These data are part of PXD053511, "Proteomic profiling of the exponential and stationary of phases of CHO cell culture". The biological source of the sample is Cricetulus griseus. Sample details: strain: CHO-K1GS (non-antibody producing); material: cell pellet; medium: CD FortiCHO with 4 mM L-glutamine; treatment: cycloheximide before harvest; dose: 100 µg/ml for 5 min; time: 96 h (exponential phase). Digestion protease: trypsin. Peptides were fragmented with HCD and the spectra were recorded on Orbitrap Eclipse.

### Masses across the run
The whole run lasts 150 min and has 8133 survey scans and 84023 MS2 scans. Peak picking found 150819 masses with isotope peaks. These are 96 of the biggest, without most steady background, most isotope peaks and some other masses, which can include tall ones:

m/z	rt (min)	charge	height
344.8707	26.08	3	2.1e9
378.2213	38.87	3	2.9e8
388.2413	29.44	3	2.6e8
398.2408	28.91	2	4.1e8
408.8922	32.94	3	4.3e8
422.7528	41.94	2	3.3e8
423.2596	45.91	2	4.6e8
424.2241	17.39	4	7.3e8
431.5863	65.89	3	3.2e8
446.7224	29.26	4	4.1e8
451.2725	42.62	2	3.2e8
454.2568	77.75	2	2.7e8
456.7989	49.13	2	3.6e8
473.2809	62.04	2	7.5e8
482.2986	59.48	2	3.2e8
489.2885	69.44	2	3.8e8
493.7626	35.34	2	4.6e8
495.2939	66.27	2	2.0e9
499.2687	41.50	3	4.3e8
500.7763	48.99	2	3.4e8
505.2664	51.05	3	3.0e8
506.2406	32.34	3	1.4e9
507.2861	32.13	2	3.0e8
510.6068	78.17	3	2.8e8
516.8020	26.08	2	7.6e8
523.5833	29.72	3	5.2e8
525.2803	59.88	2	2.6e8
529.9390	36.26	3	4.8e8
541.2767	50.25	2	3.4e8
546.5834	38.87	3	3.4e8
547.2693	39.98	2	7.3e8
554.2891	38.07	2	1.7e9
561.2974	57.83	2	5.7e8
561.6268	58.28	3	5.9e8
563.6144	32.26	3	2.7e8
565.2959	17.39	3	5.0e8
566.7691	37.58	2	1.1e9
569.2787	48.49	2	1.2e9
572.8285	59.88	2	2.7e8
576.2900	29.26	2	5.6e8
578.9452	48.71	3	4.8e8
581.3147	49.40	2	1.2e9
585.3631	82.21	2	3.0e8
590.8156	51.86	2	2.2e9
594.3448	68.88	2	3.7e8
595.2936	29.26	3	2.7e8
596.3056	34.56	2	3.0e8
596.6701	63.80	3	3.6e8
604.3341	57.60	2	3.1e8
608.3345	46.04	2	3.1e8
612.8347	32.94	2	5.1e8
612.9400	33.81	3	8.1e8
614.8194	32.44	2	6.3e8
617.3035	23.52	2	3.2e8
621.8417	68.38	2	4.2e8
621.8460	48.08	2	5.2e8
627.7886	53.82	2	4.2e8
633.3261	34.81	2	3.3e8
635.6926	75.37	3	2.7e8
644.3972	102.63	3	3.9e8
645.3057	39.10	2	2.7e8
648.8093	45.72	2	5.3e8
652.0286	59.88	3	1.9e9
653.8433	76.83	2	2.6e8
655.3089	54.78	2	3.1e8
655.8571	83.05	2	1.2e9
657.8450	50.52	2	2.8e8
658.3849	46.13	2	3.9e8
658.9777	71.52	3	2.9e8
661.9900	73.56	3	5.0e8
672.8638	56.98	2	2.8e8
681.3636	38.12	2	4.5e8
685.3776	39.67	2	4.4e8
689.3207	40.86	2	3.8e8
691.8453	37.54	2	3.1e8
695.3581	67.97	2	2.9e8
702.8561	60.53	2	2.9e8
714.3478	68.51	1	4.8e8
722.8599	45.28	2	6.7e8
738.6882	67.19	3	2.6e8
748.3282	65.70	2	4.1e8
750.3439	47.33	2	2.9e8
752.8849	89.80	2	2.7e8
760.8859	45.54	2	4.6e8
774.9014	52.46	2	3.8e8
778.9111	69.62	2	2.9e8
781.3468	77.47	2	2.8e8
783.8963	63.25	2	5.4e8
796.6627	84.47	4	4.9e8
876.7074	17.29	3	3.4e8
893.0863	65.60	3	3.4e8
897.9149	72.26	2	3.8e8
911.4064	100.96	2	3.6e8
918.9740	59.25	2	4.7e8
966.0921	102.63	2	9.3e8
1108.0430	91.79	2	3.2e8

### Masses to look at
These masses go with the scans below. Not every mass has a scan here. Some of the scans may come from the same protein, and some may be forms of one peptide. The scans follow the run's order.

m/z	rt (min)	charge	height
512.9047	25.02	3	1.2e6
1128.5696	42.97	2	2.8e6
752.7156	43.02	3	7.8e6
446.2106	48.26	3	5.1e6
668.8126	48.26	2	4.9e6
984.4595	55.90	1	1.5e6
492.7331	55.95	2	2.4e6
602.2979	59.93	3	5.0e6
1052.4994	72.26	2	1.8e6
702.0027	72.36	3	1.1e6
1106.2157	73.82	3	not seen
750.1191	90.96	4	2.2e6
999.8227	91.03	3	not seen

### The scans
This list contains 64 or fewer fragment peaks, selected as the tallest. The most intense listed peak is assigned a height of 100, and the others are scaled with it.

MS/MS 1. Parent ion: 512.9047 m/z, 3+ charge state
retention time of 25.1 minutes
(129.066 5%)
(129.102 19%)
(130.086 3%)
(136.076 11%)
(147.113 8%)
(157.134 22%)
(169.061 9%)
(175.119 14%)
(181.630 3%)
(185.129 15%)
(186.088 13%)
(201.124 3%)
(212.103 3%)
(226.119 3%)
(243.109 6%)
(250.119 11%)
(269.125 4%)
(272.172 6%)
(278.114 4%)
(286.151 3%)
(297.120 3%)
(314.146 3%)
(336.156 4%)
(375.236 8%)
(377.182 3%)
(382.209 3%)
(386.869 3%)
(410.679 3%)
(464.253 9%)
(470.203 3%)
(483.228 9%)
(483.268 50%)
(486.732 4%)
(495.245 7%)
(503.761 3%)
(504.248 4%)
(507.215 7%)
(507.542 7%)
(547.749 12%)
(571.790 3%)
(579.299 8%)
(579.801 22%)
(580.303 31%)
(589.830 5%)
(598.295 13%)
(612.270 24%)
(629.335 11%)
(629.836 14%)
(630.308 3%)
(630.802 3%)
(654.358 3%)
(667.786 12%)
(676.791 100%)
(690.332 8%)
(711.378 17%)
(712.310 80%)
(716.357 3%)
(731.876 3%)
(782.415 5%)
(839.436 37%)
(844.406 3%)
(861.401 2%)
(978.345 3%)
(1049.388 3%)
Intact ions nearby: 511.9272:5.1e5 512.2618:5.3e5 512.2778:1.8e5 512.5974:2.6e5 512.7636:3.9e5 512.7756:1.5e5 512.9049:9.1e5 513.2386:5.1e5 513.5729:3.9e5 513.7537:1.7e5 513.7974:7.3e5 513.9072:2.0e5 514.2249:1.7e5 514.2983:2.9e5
Matched peaks: 175.119 y1 +R; 375.236 y3 +VT; 483.228 y8 2+; 547.749 y9 2+ +E; 612.270 y10 2+ +E; 676.791 y11 2+ +E; 712.310 y12 2+ +A; 185.129 b2 +LA; 667.786 y11-H2O 2+; 157.134 a2; 201.124 internal-VT; 286.151 internal-RE
Rank 1: LAEEESCREDVTR [near certain, 99%]
Protein: Golgi apparatus protein 1 (GLG1, Q9Z1E9)

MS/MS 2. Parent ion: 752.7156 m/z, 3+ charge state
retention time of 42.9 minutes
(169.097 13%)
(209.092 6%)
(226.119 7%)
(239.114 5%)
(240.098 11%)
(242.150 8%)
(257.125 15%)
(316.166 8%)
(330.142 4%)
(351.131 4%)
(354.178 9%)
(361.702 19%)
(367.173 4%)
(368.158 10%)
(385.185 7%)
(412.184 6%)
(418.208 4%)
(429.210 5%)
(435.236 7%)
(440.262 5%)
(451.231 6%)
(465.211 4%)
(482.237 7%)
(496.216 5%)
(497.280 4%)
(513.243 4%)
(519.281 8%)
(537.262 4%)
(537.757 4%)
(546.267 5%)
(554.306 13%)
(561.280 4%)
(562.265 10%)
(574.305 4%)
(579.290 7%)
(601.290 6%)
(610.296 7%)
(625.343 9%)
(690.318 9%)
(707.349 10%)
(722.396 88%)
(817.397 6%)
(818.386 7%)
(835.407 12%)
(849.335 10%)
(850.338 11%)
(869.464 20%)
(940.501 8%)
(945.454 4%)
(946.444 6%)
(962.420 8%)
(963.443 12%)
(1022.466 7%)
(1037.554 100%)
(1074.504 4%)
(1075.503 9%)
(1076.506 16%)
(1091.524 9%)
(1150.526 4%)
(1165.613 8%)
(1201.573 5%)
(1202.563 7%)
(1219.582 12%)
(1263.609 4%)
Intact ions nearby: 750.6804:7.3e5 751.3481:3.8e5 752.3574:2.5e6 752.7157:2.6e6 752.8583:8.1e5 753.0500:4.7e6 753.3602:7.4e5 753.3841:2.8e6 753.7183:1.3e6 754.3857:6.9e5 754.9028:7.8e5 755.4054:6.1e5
Matched peaks: 440.262 y4; 497.280 y5 +G; 554.306 y6 +G; 625.343 y7 +A; 722.396 y8 +P; 361.702 y8 2+; 869.464 y9 +F; 435.236 y9 2+; 940.501 y10 +A; 1037.554 y11 +P; 519.281 y11 2+; 1165.613 y12 +Q; 226.119 b2 +QP; 451.231 b4 +PQ; 579.290 b5 +Q; 707.349 b6 +Q; 835.407 b7 +Q; 1091.524 b9 +QQ; 1219.582 b10 +Q; 209.092 b2-NH3; 561.280 b5-H2O; 562.265 b5-NH3; 690.318 b6-NH3; 817.397 b7-H2O; 818.386 b7-NH3; 945.454 b8-H2O; 946.444 b8-NH3; 1074.504 b9-NH3; 1201.573 b10-H2O; 1202.563 b10-NH3; 169.097 internal-PA; 257.125 internal-QQ; 316.166 internal-PAF; 354.178 internal-PQQ; 385.185 internal-QQQ; 482.237 internal-PQQQ; 513.243 internal-QQQQ; 610.296 internal-PQQQQ
Rank 1: QPPQQQQQQQPAFPAGGPPAR [near certain, 99%]
Protein: Golgi apparatus protein 1 (GLG1, Q9Z1E9)
Probably co-isolated: SGANVLIC[+57.0215]GPNGC[+57.0215]GK [z=2] - 330.142 b4; 429.210 b5; 849.335 y8; 962.420 y9; 1075.503 y10

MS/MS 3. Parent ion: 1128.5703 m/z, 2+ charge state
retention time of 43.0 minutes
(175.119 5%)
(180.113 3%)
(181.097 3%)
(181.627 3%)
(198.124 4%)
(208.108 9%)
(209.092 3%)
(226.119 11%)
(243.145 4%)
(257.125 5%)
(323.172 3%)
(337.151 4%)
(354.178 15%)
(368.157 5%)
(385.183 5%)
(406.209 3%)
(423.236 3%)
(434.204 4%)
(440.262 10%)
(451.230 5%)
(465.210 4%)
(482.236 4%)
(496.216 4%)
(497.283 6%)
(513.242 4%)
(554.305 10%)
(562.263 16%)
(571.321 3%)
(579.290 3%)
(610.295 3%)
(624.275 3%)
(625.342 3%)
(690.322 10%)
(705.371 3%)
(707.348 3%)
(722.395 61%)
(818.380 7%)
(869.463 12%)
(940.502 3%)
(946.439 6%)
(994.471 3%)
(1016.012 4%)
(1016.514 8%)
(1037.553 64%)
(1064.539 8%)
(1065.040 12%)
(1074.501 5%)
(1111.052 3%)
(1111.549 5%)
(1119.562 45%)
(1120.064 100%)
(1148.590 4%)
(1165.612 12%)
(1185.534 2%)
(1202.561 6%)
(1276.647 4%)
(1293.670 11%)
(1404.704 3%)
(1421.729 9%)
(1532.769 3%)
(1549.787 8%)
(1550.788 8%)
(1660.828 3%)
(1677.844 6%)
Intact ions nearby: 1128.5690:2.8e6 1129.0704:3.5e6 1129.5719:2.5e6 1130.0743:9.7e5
Same neutral mass as scan 2, in a different charge state and at about the same time. The peaks in common include scan 2's y5, y6, y7, y8, y9, y10, y11 and y12.
Matched peaks: 175.119 y1 +R; 440.262 y4 +PPA; 497.283 y5 +G; 554.305 y6 +G; 625.342 y7 +A; 722.395 y8 +P; 869.463 y9 +F; 940.502 y10 +A; 1037.553 y11 +P; 1165.612 y12 +Q; 1293.670 y13 +Q; 1421.729 y14 +Q; 1549.787 y15 +Q; 1677.844 y16 +Q; 1016.012 y19 2+ +PQQ; 1064.539 y20 2+ +P; 226.119 b2 +QP; 323.172 b3 +P; 451.230 b4 +Q; 579.290 b5 +Q; 707.348 b6 +Q; 423.236 y4-NH3; 705.371 y8-NH3; 1148.590 y12-NH3; 1276.647 y13-NH3; 1404.704 y14-NH3; 1532.769 y15-NH3; 1660.828 y16-NH3; 208.108 b2-H2O; 209.092 b2-NH3; 434.204 b4-NH3; 562.263 b5-NH3; 690.322 b6-NH3; 818.380 b7-NH3; 946.439 b8-NH3; 1074.501 b9-NH3; 1202.561 b10-NH3; 198.124 a2; 1119.562 parent-H2O 2+; 1120.064 parent-NH3 2+; 257.125 internal-QQ; 354.178 internal-PQQ; 385.183 internal-QQQ; 482.236 internal-PQQQ; 513.242 internal-QQQQ; 610.295 internal-PQQQQ; 1016.514 y19 2+ iso1; 1065.040 y20 2+ iso1; 1550.788 y15 iso1
Rank 1: QPPQQQQQQQPAFPAGGPPAR [near certain, 99%]
Protein: Golgi apparatus protein 1 (GLG1, Q9Z1E9)

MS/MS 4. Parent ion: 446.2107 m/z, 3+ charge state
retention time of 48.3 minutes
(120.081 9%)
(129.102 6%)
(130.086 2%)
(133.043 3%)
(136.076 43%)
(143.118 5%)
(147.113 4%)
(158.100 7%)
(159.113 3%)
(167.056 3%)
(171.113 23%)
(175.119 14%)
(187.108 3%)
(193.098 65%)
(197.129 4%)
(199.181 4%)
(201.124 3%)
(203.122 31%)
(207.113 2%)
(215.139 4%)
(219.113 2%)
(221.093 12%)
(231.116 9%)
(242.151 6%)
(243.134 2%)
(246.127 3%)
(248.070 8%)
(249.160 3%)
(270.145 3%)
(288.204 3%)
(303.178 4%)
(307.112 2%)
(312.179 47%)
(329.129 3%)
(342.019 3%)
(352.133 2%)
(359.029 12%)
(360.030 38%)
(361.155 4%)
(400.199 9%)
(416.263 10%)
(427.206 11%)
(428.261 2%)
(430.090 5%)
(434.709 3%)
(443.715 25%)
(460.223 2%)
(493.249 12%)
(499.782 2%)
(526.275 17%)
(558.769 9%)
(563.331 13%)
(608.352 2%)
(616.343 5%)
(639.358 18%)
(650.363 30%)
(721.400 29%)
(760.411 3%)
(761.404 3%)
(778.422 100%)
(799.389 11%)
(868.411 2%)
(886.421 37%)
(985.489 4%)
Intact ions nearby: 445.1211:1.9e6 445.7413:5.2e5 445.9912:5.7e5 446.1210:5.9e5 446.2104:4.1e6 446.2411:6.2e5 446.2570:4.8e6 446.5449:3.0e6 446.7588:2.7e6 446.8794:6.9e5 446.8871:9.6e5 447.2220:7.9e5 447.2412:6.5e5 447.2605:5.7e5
Matched peaks: 175.119 y1 +R; 312.179 y2 +H; 427.206 y3 +D; 526.275 y4 +V; 639.358 y5 +L; 799.389 y6 +C[+57.0215]; 400.199 y6 2+; 886.421 y7 +S; 443.715 y7 2+; 985.489 y8 +V; 493.249 y8 2+; 558.769 y9 2+ +M; 221.093 b2 +GY; 352.133 b3 +M; 868.411 y7-H2O; 434.709 y7-H2O 2+; 193.098 a2; 159.113 internal-VS-CO; 187.108 internal-VS; 203.122 internal-MV-CO; 231.116 internal-MV; 248.070 internal-SC[+57.0215]; 361.155 internal-SC[+57.0215]L; 460.223 internal-VSC[+57.0215]L; 133.043 C(cam) immonium; 136.076 Y immonium
Rank 1: GYMVSC[+57.0215]LVDHR [near certain, 99%]
Protein: Golgi apparatus protein 1 (GLG1, Q9Z1E9)
Probably co-isolated: IGASFLQR [z=2] - 171.113 b2; 242.151 b3; 303.178 y2; 416.263 y3; 563.331 y4; 650.363 y5; 721.400 y6; 778.422 y7

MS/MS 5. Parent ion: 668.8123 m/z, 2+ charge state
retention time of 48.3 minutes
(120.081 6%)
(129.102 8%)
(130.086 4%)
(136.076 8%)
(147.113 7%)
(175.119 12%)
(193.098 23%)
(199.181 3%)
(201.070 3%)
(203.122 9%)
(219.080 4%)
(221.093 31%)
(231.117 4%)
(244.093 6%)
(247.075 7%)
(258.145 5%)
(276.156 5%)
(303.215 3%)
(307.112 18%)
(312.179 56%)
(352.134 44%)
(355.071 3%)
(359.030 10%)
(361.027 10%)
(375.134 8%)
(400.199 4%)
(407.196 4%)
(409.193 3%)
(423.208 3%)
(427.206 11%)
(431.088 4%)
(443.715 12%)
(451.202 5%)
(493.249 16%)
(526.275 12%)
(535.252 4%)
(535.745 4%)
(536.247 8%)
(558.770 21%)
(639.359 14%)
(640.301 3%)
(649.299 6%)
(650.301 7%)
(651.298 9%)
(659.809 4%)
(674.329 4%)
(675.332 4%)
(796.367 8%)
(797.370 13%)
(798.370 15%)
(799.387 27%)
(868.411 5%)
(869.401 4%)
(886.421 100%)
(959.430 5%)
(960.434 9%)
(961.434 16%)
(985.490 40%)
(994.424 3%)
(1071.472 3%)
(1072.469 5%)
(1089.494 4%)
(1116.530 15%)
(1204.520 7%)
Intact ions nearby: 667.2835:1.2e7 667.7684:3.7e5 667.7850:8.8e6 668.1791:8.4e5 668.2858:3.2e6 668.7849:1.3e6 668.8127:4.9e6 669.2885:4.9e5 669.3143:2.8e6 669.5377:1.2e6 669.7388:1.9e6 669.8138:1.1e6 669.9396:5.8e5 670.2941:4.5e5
The same neutral mass as scan 4, at another charge and at about the same time. Recurring here: that scan's y5, y6, y6 2+, y7, y7 2+, y8, y8 2+ and y9 2+.
Matched peaks: 175.119 y1 +R; 312.179 y2 +H; 427.206 y3 +D; 526.275 y4 +V; 639.359 y5 +L; 799.387 y6 +C[+57.0215]; 400.199 y6 2+; 886.421 y7 +S; 443.715 y7 2+; 985.490 y8 +V; 493.249 y8 2+; 1116.530 y9 +M; 558.770 y9 2+; 640.301 y10 2+ +Y; 221.093 b2 +GY; 352.134 b3 +M; 451.202 b4 +V; 409.193 y3-H2O; 868.411 y7-H2O; 869.401 y7-NH3; 193.098 a2; 423.208 a4; 659.809 parent-H2O 2+; 203.122 internal-MV-CO; 231.117 internal-MV; 136.076 Y immonium
Rank 1: GYMVSC[+57.0215]LVDHR [near certain, 99%]
Protein: Golgi apparatus protein 1 (GLG1, Q9Z1E9)

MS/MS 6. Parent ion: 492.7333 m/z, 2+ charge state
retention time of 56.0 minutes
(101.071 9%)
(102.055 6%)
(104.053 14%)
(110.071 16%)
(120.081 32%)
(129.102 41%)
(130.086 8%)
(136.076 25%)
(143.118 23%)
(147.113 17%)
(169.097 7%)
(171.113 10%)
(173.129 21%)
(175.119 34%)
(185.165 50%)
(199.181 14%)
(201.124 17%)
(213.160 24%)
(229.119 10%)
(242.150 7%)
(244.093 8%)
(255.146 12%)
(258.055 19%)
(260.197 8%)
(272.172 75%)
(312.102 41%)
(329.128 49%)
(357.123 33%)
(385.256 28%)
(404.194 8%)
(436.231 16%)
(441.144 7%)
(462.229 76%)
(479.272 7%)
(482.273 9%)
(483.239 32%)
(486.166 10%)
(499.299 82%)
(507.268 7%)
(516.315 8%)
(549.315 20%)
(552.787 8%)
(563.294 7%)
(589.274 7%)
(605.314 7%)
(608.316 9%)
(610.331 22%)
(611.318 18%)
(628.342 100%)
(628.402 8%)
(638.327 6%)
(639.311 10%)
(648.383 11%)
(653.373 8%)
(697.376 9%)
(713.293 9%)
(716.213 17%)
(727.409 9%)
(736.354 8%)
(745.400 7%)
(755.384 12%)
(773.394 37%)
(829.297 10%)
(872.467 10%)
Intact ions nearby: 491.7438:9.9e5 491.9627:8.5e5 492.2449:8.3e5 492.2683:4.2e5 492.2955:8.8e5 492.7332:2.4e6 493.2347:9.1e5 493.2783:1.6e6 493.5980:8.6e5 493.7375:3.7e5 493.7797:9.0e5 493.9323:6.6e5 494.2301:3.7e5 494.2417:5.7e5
Matched peaks: 175.119 y1 +R; 272.172 y2 +P; 385.256 y3 +L; 499.299 y4 +N; 628.342 y5 +E; 727.409 y6 +V; 258.055 b2 +C[+57.0215]N[-17.0265]; 357.123 b3 +V; 486.166 b4 +E; 713.293 b6 +NL; 255.146 y2-NH3; 482.273 y4-NH3; 610.331 y5-H2O; 611.318 y5-NH3; 329.128 a3; 102.055 E immonium
Rank 1: C[+57.0215]N[-17.0265]VENLPR [very likely, 90%]
Protein: Golgi apparatus protein 1 (GLG1, Q9Z1E9)

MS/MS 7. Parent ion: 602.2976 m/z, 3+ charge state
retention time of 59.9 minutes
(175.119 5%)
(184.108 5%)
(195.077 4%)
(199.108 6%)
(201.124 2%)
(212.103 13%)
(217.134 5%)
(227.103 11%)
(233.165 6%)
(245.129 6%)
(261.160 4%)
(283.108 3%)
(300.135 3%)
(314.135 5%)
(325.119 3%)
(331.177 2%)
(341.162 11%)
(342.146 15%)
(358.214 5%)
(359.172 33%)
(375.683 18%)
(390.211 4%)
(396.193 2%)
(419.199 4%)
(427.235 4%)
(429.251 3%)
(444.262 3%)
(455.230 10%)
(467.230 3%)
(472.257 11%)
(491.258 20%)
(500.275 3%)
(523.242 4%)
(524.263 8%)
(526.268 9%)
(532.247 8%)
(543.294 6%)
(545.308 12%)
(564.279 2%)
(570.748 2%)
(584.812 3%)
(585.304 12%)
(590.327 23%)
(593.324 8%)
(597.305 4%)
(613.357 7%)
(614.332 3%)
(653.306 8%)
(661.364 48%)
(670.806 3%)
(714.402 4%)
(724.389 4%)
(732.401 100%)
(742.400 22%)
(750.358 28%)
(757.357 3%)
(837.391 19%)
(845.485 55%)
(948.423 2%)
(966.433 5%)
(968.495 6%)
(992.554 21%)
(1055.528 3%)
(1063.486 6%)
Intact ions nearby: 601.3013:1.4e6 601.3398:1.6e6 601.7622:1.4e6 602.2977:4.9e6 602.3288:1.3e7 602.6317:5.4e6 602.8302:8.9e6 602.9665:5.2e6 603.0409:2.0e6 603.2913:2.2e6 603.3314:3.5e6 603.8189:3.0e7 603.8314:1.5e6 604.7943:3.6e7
Matched peaks: 175.119 y1 +R; 524.263 y3 +YW; 653.306 y4 +E; 750.358 y5 +P; 375.683 y5 2+; 837.391 y6 +S; 419.199 y6 2+; 966.433 y7 +E; 1063.486 y8 +P; 532.247 y8 2+; 500.275 b4; 613.357 b5 +L; 742.400 b6 +E; 968.495 b8 +PE; 1055.528 b9 +S; 948.423 y7-H2O; 523.242 y8-H2O 2+; 724.389 b6-H2O; 714.402 a6; 314.135 internal-PES
Rank 1: KLEELEPESPEYWR [near certain, 99%]
Protein: Large ribosomal subunit protein mL54 (Mrpl54, G3HSK8)
Probably co-isolated: NPFLAAVTTNR [z=2] - 212.103 b2; 359.172 b3; 390.211 y3; 472.257 b4; 491.258 y4; 543.294 b5; 590.327 y5; 614.332 b6; 661.364 y6; 732.401 y7; 845.485 y8; 992.554 y9

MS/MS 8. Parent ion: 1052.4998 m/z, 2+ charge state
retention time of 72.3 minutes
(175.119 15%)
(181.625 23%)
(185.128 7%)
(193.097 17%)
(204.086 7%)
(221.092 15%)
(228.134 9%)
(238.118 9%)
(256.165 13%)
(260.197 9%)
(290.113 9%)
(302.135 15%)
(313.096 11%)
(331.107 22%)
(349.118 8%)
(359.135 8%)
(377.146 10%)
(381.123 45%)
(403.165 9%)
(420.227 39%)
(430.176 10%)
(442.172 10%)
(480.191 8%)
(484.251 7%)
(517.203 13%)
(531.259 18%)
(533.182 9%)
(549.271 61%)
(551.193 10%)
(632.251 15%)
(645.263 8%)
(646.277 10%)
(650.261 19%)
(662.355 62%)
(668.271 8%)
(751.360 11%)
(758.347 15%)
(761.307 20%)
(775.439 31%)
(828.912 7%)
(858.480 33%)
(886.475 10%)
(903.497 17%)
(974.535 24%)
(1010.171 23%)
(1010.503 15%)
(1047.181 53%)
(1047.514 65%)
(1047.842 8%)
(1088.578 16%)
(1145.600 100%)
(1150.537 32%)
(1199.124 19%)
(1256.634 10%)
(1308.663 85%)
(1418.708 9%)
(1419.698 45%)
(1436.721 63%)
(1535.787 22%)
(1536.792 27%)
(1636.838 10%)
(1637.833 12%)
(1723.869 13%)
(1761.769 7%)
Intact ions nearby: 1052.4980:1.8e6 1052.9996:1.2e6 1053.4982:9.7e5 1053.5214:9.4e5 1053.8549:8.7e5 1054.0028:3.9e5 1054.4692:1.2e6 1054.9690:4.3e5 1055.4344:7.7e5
Matched peaks: 260.197 y2 +LK; 420.227 y3 +C[+57.0215]; 549.271 y4 +E; 662.355 y5 +I; 775.439 y6 +I; 903.497 y7 +Q; 974.535 y8 +A; 1088.578 y9 +N; 1145.600 y10 +G; 1308.663 y11 +Y; 1436.721 y12 +Q; 1535.787 y13 +V; 1636.838 y14 +T; 1723.869 y15 +S; 221.092 b2 +GY; 381.123 b3 +C[+57.0215]; 668.271 b6 +STV; 531.259 y4-H2O; 886.475 y7-NH3; 1418.708 y12-H2O; 1419.698 y12-NH3; 551.193 b5-H2O; 650.261 b6-H2O; 193.097 a2; 228.134 internal-VQ; 331.107 internal-C[+57.0215]ST-H2O; 349.118 internal-C[+57.0215]ST; 403.165 internal-IEC[+57.0215]; 1536.792 y13 iso1; 1637.833 y14 iso1
Rank 1: GYC[+57.0215]STVQYGNAQIIEC[+57.0215]LK [near certain, 99%]
Protein: Golgi apparatus protein 1 (GLG1, Q9Z1E9)

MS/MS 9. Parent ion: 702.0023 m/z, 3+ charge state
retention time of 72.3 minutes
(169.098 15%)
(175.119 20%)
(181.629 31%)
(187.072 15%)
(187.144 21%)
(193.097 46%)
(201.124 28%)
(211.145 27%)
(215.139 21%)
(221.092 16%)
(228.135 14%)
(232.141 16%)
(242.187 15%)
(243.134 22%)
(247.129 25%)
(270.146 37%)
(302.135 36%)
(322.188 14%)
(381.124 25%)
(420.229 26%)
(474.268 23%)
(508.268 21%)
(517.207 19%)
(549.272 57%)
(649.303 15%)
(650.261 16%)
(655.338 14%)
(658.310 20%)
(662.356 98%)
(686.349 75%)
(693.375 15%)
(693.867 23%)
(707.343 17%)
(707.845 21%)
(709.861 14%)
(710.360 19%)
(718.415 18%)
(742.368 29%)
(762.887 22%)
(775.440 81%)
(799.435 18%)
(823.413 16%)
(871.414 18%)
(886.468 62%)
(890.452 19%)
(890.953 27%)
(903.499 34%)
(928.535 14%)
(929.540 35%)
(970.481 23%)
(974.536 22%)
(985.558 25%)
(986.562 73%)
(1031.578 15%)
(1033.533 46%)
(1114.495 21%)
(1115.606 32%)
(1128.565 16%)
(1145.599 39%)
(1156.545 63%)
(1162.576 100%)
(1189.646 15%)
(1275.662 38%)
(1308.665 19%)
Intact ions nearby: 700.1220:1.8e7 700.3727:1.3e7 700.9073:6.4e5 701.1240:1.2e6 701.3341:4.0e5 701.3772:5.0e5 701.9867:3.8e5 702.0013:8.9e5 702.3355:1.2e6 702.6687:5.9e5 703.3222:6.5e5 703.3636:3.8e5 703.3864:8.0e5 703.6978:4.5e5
The same neutral mass as scan 8, at another charge and at about the same time. The peaks in common include scan 8's y3, y4, y5, y6, y7, y8, y10 and y11.
Matched peaks: 420.229 y3 +C[+57.0215]LK; 549.272 y4 +E; 662.356 y5 +I; 775.440 y6 +I; 903.499 y7 +Q; 974.536 y8 +A; 1145.599 y10 +GN; 1308.665 y11 +Y; 221.092 b2 +GY; 381.124 b3 +C[+57.0215]; 886.468 y7-NH3; 1128.565 y10-NH3; 709.861 y12-H2O 2+; 650.261 b6-H2O; 193.097 a2; 710.360 y12-H2O 2+ iso1
Rank 1: GYC[+57.0215]STVQYGNAQIIEC[+57.0215]LK [near certain, 99%]
Protein: Golgi apparatus protein 1 (GLG1, Q9Z1E9)
Probably co-isolated: KIEFSLPDLEGR [z=2] - 175.119 y1; 232.141 y2; 242.187 b2; 474.268 y4; 686.349 y6; 718.415 b6; 799.435 y7; 1033.533 y9; 1162.576 y10; 1275.662 y11

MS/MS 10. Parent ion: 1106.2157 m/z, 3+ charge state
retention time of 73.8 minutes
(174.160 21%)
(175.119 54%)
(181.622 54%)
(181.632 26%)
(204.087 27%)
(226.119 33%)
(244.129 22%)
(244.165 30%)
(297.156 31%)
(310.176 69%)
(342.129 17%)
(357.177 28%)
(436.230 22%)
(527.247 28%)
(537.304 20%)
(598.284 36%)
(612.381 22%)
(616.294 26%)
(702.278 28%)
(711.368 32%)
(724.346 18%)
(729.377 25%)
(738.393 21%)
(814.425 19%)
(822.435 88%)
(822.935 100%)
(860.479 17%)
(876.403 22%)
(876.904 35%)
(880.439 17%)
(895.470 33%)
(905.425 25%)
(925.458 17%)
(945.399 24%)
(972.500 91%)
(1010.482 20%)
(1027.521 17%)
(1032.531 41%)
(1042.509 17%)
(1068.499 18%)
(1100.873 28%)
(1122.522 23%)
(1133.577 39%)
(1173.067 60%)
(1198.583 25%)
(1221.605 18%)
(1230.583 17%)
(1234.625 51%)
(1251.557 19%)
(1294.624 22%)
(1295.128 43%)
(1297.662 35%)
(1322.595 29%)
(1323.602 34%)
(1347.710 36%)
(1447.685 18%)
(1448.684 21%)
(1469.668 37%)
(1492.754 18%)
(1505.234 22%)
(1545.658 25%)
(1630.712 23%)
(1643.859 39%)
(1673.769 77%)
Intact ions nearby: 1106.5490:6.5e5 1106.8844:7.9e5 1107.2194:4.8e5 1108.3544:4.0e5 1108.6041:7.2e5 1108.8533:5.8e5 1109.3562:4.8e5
Matched peaks: 310.176 y2 +YK; 537.304 y4 +NI; 895.470 y8; 1032.531 y9 +H; 1133.577 y10 +T; 1234.625 y11 +T; 1347.710 y12 +L; 738.393 y13 2+ +Q; 1643.859 y15 +PA; 822.435 y15 2+; 1010.482 y18 2+ +C[+57.0215]TD; 1173.067 y21 2+ +PEV; 1230.583 y22 2+ +D; 1294.624 y23 2+ +K; 244.129 b3 +GSV; 616.294 b7; 729.377 b8 +L; 972.500 b10 +KD; 1297.662 b13 +PEV; 1673.769 b16 +C[+57.0215]TD; 1447.685 b28 2+; 226.119 b3-H2O; 297.156 b4-H2O; 527.247 b6-H2O; 598.284 b7-H2O; 711.368 b8-H2O; 876.904 b17-H2O 2+; 342.129 internal-DPE; 702.278 internal-PEVC[+57.0215]TD; 822.935 y15 2+ iso1; 1295.128 y23 2+ iso1
Rank 1: GSVATEALKDPEVC[+57.0215]TDPAQLTTHAMGVNIYK [near certain, 99%]
Protein: Large ribosomal subunit protein mL54 (Mrpl54, G3HSK8)
Probably co-isolated: AMLSGPGQFAENETNEVNFR [z=2] - 175.119 y1; 436.230 y3; 1122.522 y9; 1251.557 y10; 1322.595 y11; 1469.668 y12

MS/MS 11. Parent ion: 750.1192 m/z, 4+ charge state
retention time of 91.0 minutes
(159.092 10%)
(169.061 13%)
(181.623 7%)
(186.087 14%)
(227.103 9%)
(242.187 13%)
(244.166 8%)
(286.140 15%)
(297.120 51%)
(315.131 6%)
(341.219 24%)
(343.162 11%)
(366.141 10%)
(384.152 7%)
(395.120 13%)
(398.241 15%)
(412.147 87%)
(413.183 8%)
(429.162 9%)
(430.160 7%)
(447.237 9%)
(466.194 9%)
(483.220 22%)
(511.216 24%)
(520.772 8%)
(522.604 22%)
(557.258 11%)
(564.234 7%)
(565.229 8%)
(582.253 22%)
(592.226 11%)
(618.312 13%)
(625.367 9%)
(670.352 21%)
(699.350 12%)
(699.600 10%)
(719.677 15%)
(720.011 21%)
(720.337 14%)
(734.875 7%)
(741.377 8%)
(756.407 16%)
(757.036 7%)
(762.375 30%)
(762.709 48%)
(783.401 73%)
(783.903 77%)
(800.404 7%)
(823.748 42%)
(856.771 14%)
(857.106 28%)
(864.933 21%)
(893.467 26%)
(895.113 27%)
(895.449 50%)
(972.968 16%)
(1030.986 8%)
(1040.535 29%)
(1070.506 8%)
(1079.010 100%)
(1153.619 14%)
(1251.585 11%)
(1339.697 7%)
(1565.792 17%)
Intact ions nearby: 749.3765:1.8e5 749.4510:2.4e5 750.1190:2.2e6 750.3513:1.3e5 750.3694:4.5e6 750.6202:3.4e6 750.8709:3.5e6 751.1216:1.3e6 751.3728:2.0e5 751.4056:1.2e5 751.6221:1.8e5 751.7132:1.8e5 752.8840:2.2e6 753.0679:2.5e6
Matched peaks: 244.166 y2 +PK; 341.219 y3 +P; 398.241 y4 +G; 625.367 y6 +NL; 756.407 y7 +M; 893.467 y8 +H; 447.237 y8 2+; 1040.535 y9 +F; 520.772 y9 2+; 1153.619 y10 +L; 1339.697 y11 +W; 670.352 y11 2+; 734.875 y12 2+ +E; 1565.792 y13 +P; 783.401 y13 2+; 522.604 y13 3+; 864.933 y14 2+ +Y; 972.968 y16 2+ +SE; 1079.010 y18 2+ +PD; 719.677 y18 3+; 762.375 y19 3+ +K; 823.748 y21 3+ +AL; 856.771 y22 3+ +V; 895.113 y23 3+ +D; 315.131 b3 +EGQ; 430.160 b4 +D; 1070.506 y18-NH3 2+; 169.061 b2-H2O; 297.120 b3-H2O; 412.147 b4-H2O; 511.216 b5-H2O; 582.253 b6-H2O; 1251.585 b12-H2O; 186.087 internal-GQ; 227.103 internal-PE; 242.187 internal-LK; 286.140 internal-DVA; 343.162 internal-QDV; 413.183 internal-PEW; 429.162 internal-PDSE; 592.226 internal-PDSEY; 159.092 W immonium; 720.011 y18 3+ iso1; 762.709 y19 3+ iso1; 783.903 y13 2+ iso1; 857.106 y22 3+ iso1; 895.449 y23 3+ iso1
Rank 1: EGQDVALKPDSEYPEWLFHMNLGPPK [near certain, 99%]
Protein: Large ribosomal subunit protein mL54 (Mrpl54, G3HSK8)

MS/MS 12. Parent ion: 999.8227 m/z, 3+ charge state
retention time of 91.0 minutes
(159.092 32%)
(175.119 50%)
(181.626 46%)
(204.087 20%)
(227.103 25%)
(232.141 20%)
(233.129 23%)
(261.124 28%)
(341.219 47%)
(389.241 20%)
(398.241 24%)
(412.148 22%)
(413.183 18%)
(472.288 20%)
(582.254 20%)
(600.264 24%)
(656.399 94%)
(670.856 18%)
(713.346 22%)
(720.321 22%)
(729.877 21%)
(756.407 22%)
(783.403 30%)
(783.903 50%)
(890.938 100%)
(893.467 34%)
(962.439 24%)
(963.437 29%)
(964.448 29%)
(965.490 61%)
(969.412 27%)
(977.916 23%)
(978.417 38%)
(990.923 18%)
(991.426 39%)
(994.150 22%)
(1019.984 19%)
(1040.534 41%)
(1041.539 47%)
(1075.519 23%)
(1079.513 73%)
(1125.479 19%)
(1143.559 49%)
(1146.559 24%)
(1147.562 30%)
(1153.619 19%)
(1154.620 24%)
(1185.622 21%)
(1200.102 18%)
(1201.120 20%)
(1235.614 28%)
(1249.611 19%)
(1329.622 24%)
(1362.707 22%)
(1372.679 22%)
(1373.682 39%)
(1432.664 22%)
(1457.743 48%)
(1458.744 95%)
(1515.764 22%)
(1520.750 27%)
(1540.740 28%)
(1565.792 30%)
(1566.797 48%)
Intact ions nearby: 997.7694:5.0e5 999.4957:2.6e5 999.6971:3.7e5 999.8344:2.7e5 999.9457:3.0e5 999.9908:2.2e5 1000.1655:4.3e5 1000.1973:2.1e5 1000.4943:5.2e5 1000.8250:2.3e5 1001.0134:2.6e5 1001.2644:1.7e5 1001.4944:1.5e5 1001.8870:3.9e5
The same neutral mass as scan 11, in a different charge state and at about the same time. Recurring here: that scan's y3, y4, y7, y8, y9, y10, y13 and y13 2+.
Matched peaks: 341.219 y3 +PPK; 398.241 y4 +G; 756.407 y7 +MNL; 893.467 y8 +H; 1040.534 y9 +F; 1153.619 y10 +L; 1565.792 y13 +PEW; 783.403 y13 2+; 600.264 b6; 713.346 b7 +L; 1432.664 b13; 412.148 b4-H2O; 582.254 b6-H2O; 994.150 parent-NH3 3+; 413.183 internal-PEW; 159.092 W immonium; 783.903 y13 2+ iso1; 1041.539 y9 iso1; 1154.620 y10 iso1; 1566.797 y13 iso1
Rank 1: EGQDVALKPDSEYPEWLFHMNLGPPK [very likely, 90%]
Protein: Large ribosomal subunit protein mL54 (Mrpl54, G3HSK8)

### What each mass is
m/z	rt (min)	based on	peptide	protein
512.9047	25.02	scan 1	LAEEESCREDVTR	GLG1
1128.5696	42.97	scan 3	QPPQQQQQQQPAFPAGGPPAR	GLG1
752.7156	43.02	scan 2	QPPQQQQQQQPAFPAGGPPAR	GLG1
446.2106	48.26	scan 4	GYMVSC[+57.0215]LVDHR	GLG1
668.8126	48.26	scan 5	GYMVSC[+57.0215]LVDHR	GLG1
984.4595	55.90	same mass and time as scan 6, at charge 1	C[+57.0215]N[-17.0265]VENLPR	GLG1
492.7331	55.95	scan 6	C[+57.0215]N[-17.0265]VENLPR	GLG1
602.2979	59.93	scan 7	KLEELEPESPEYWR	Mrpl54
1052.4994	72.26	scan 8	GYC[+57.0215]STVQYGNAQIIEC[+57.0215]LK	GLG1
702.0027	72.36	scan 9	GYC[+57.0215]STVQYGNAQIIEC[+57.0215]LK	GLG1
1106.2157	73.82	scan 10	GSVATEALKDPEVC[+57.0215]TDPAQLTTHAMGVNIYK	Mrpl54
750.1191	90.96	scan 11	EGQDVALKPDSEYPEWLFHMNLGPPK	Mrpl54
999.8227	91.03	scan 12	EGQDVALKPDSEYPEWLFHMNLGPPK	Mrpl54

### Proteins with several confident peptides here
- Scans 1, 2, 3, 4, 5, 6, 8 and 9: 5 peptides of Golgi apparatus protein 1 (GLG1, Q9Z1E9). These scans cover residues 58-78, 93-105, 179-189, 366-373 and 813-830 of its 1160 residues.
- Scans 7, 10, 11 and 12: 3 peptides of Large ribosomal subunit protein mL54 (Mrpl54, G3HSK8). These scans cover residues 49-119 of its 138 residues.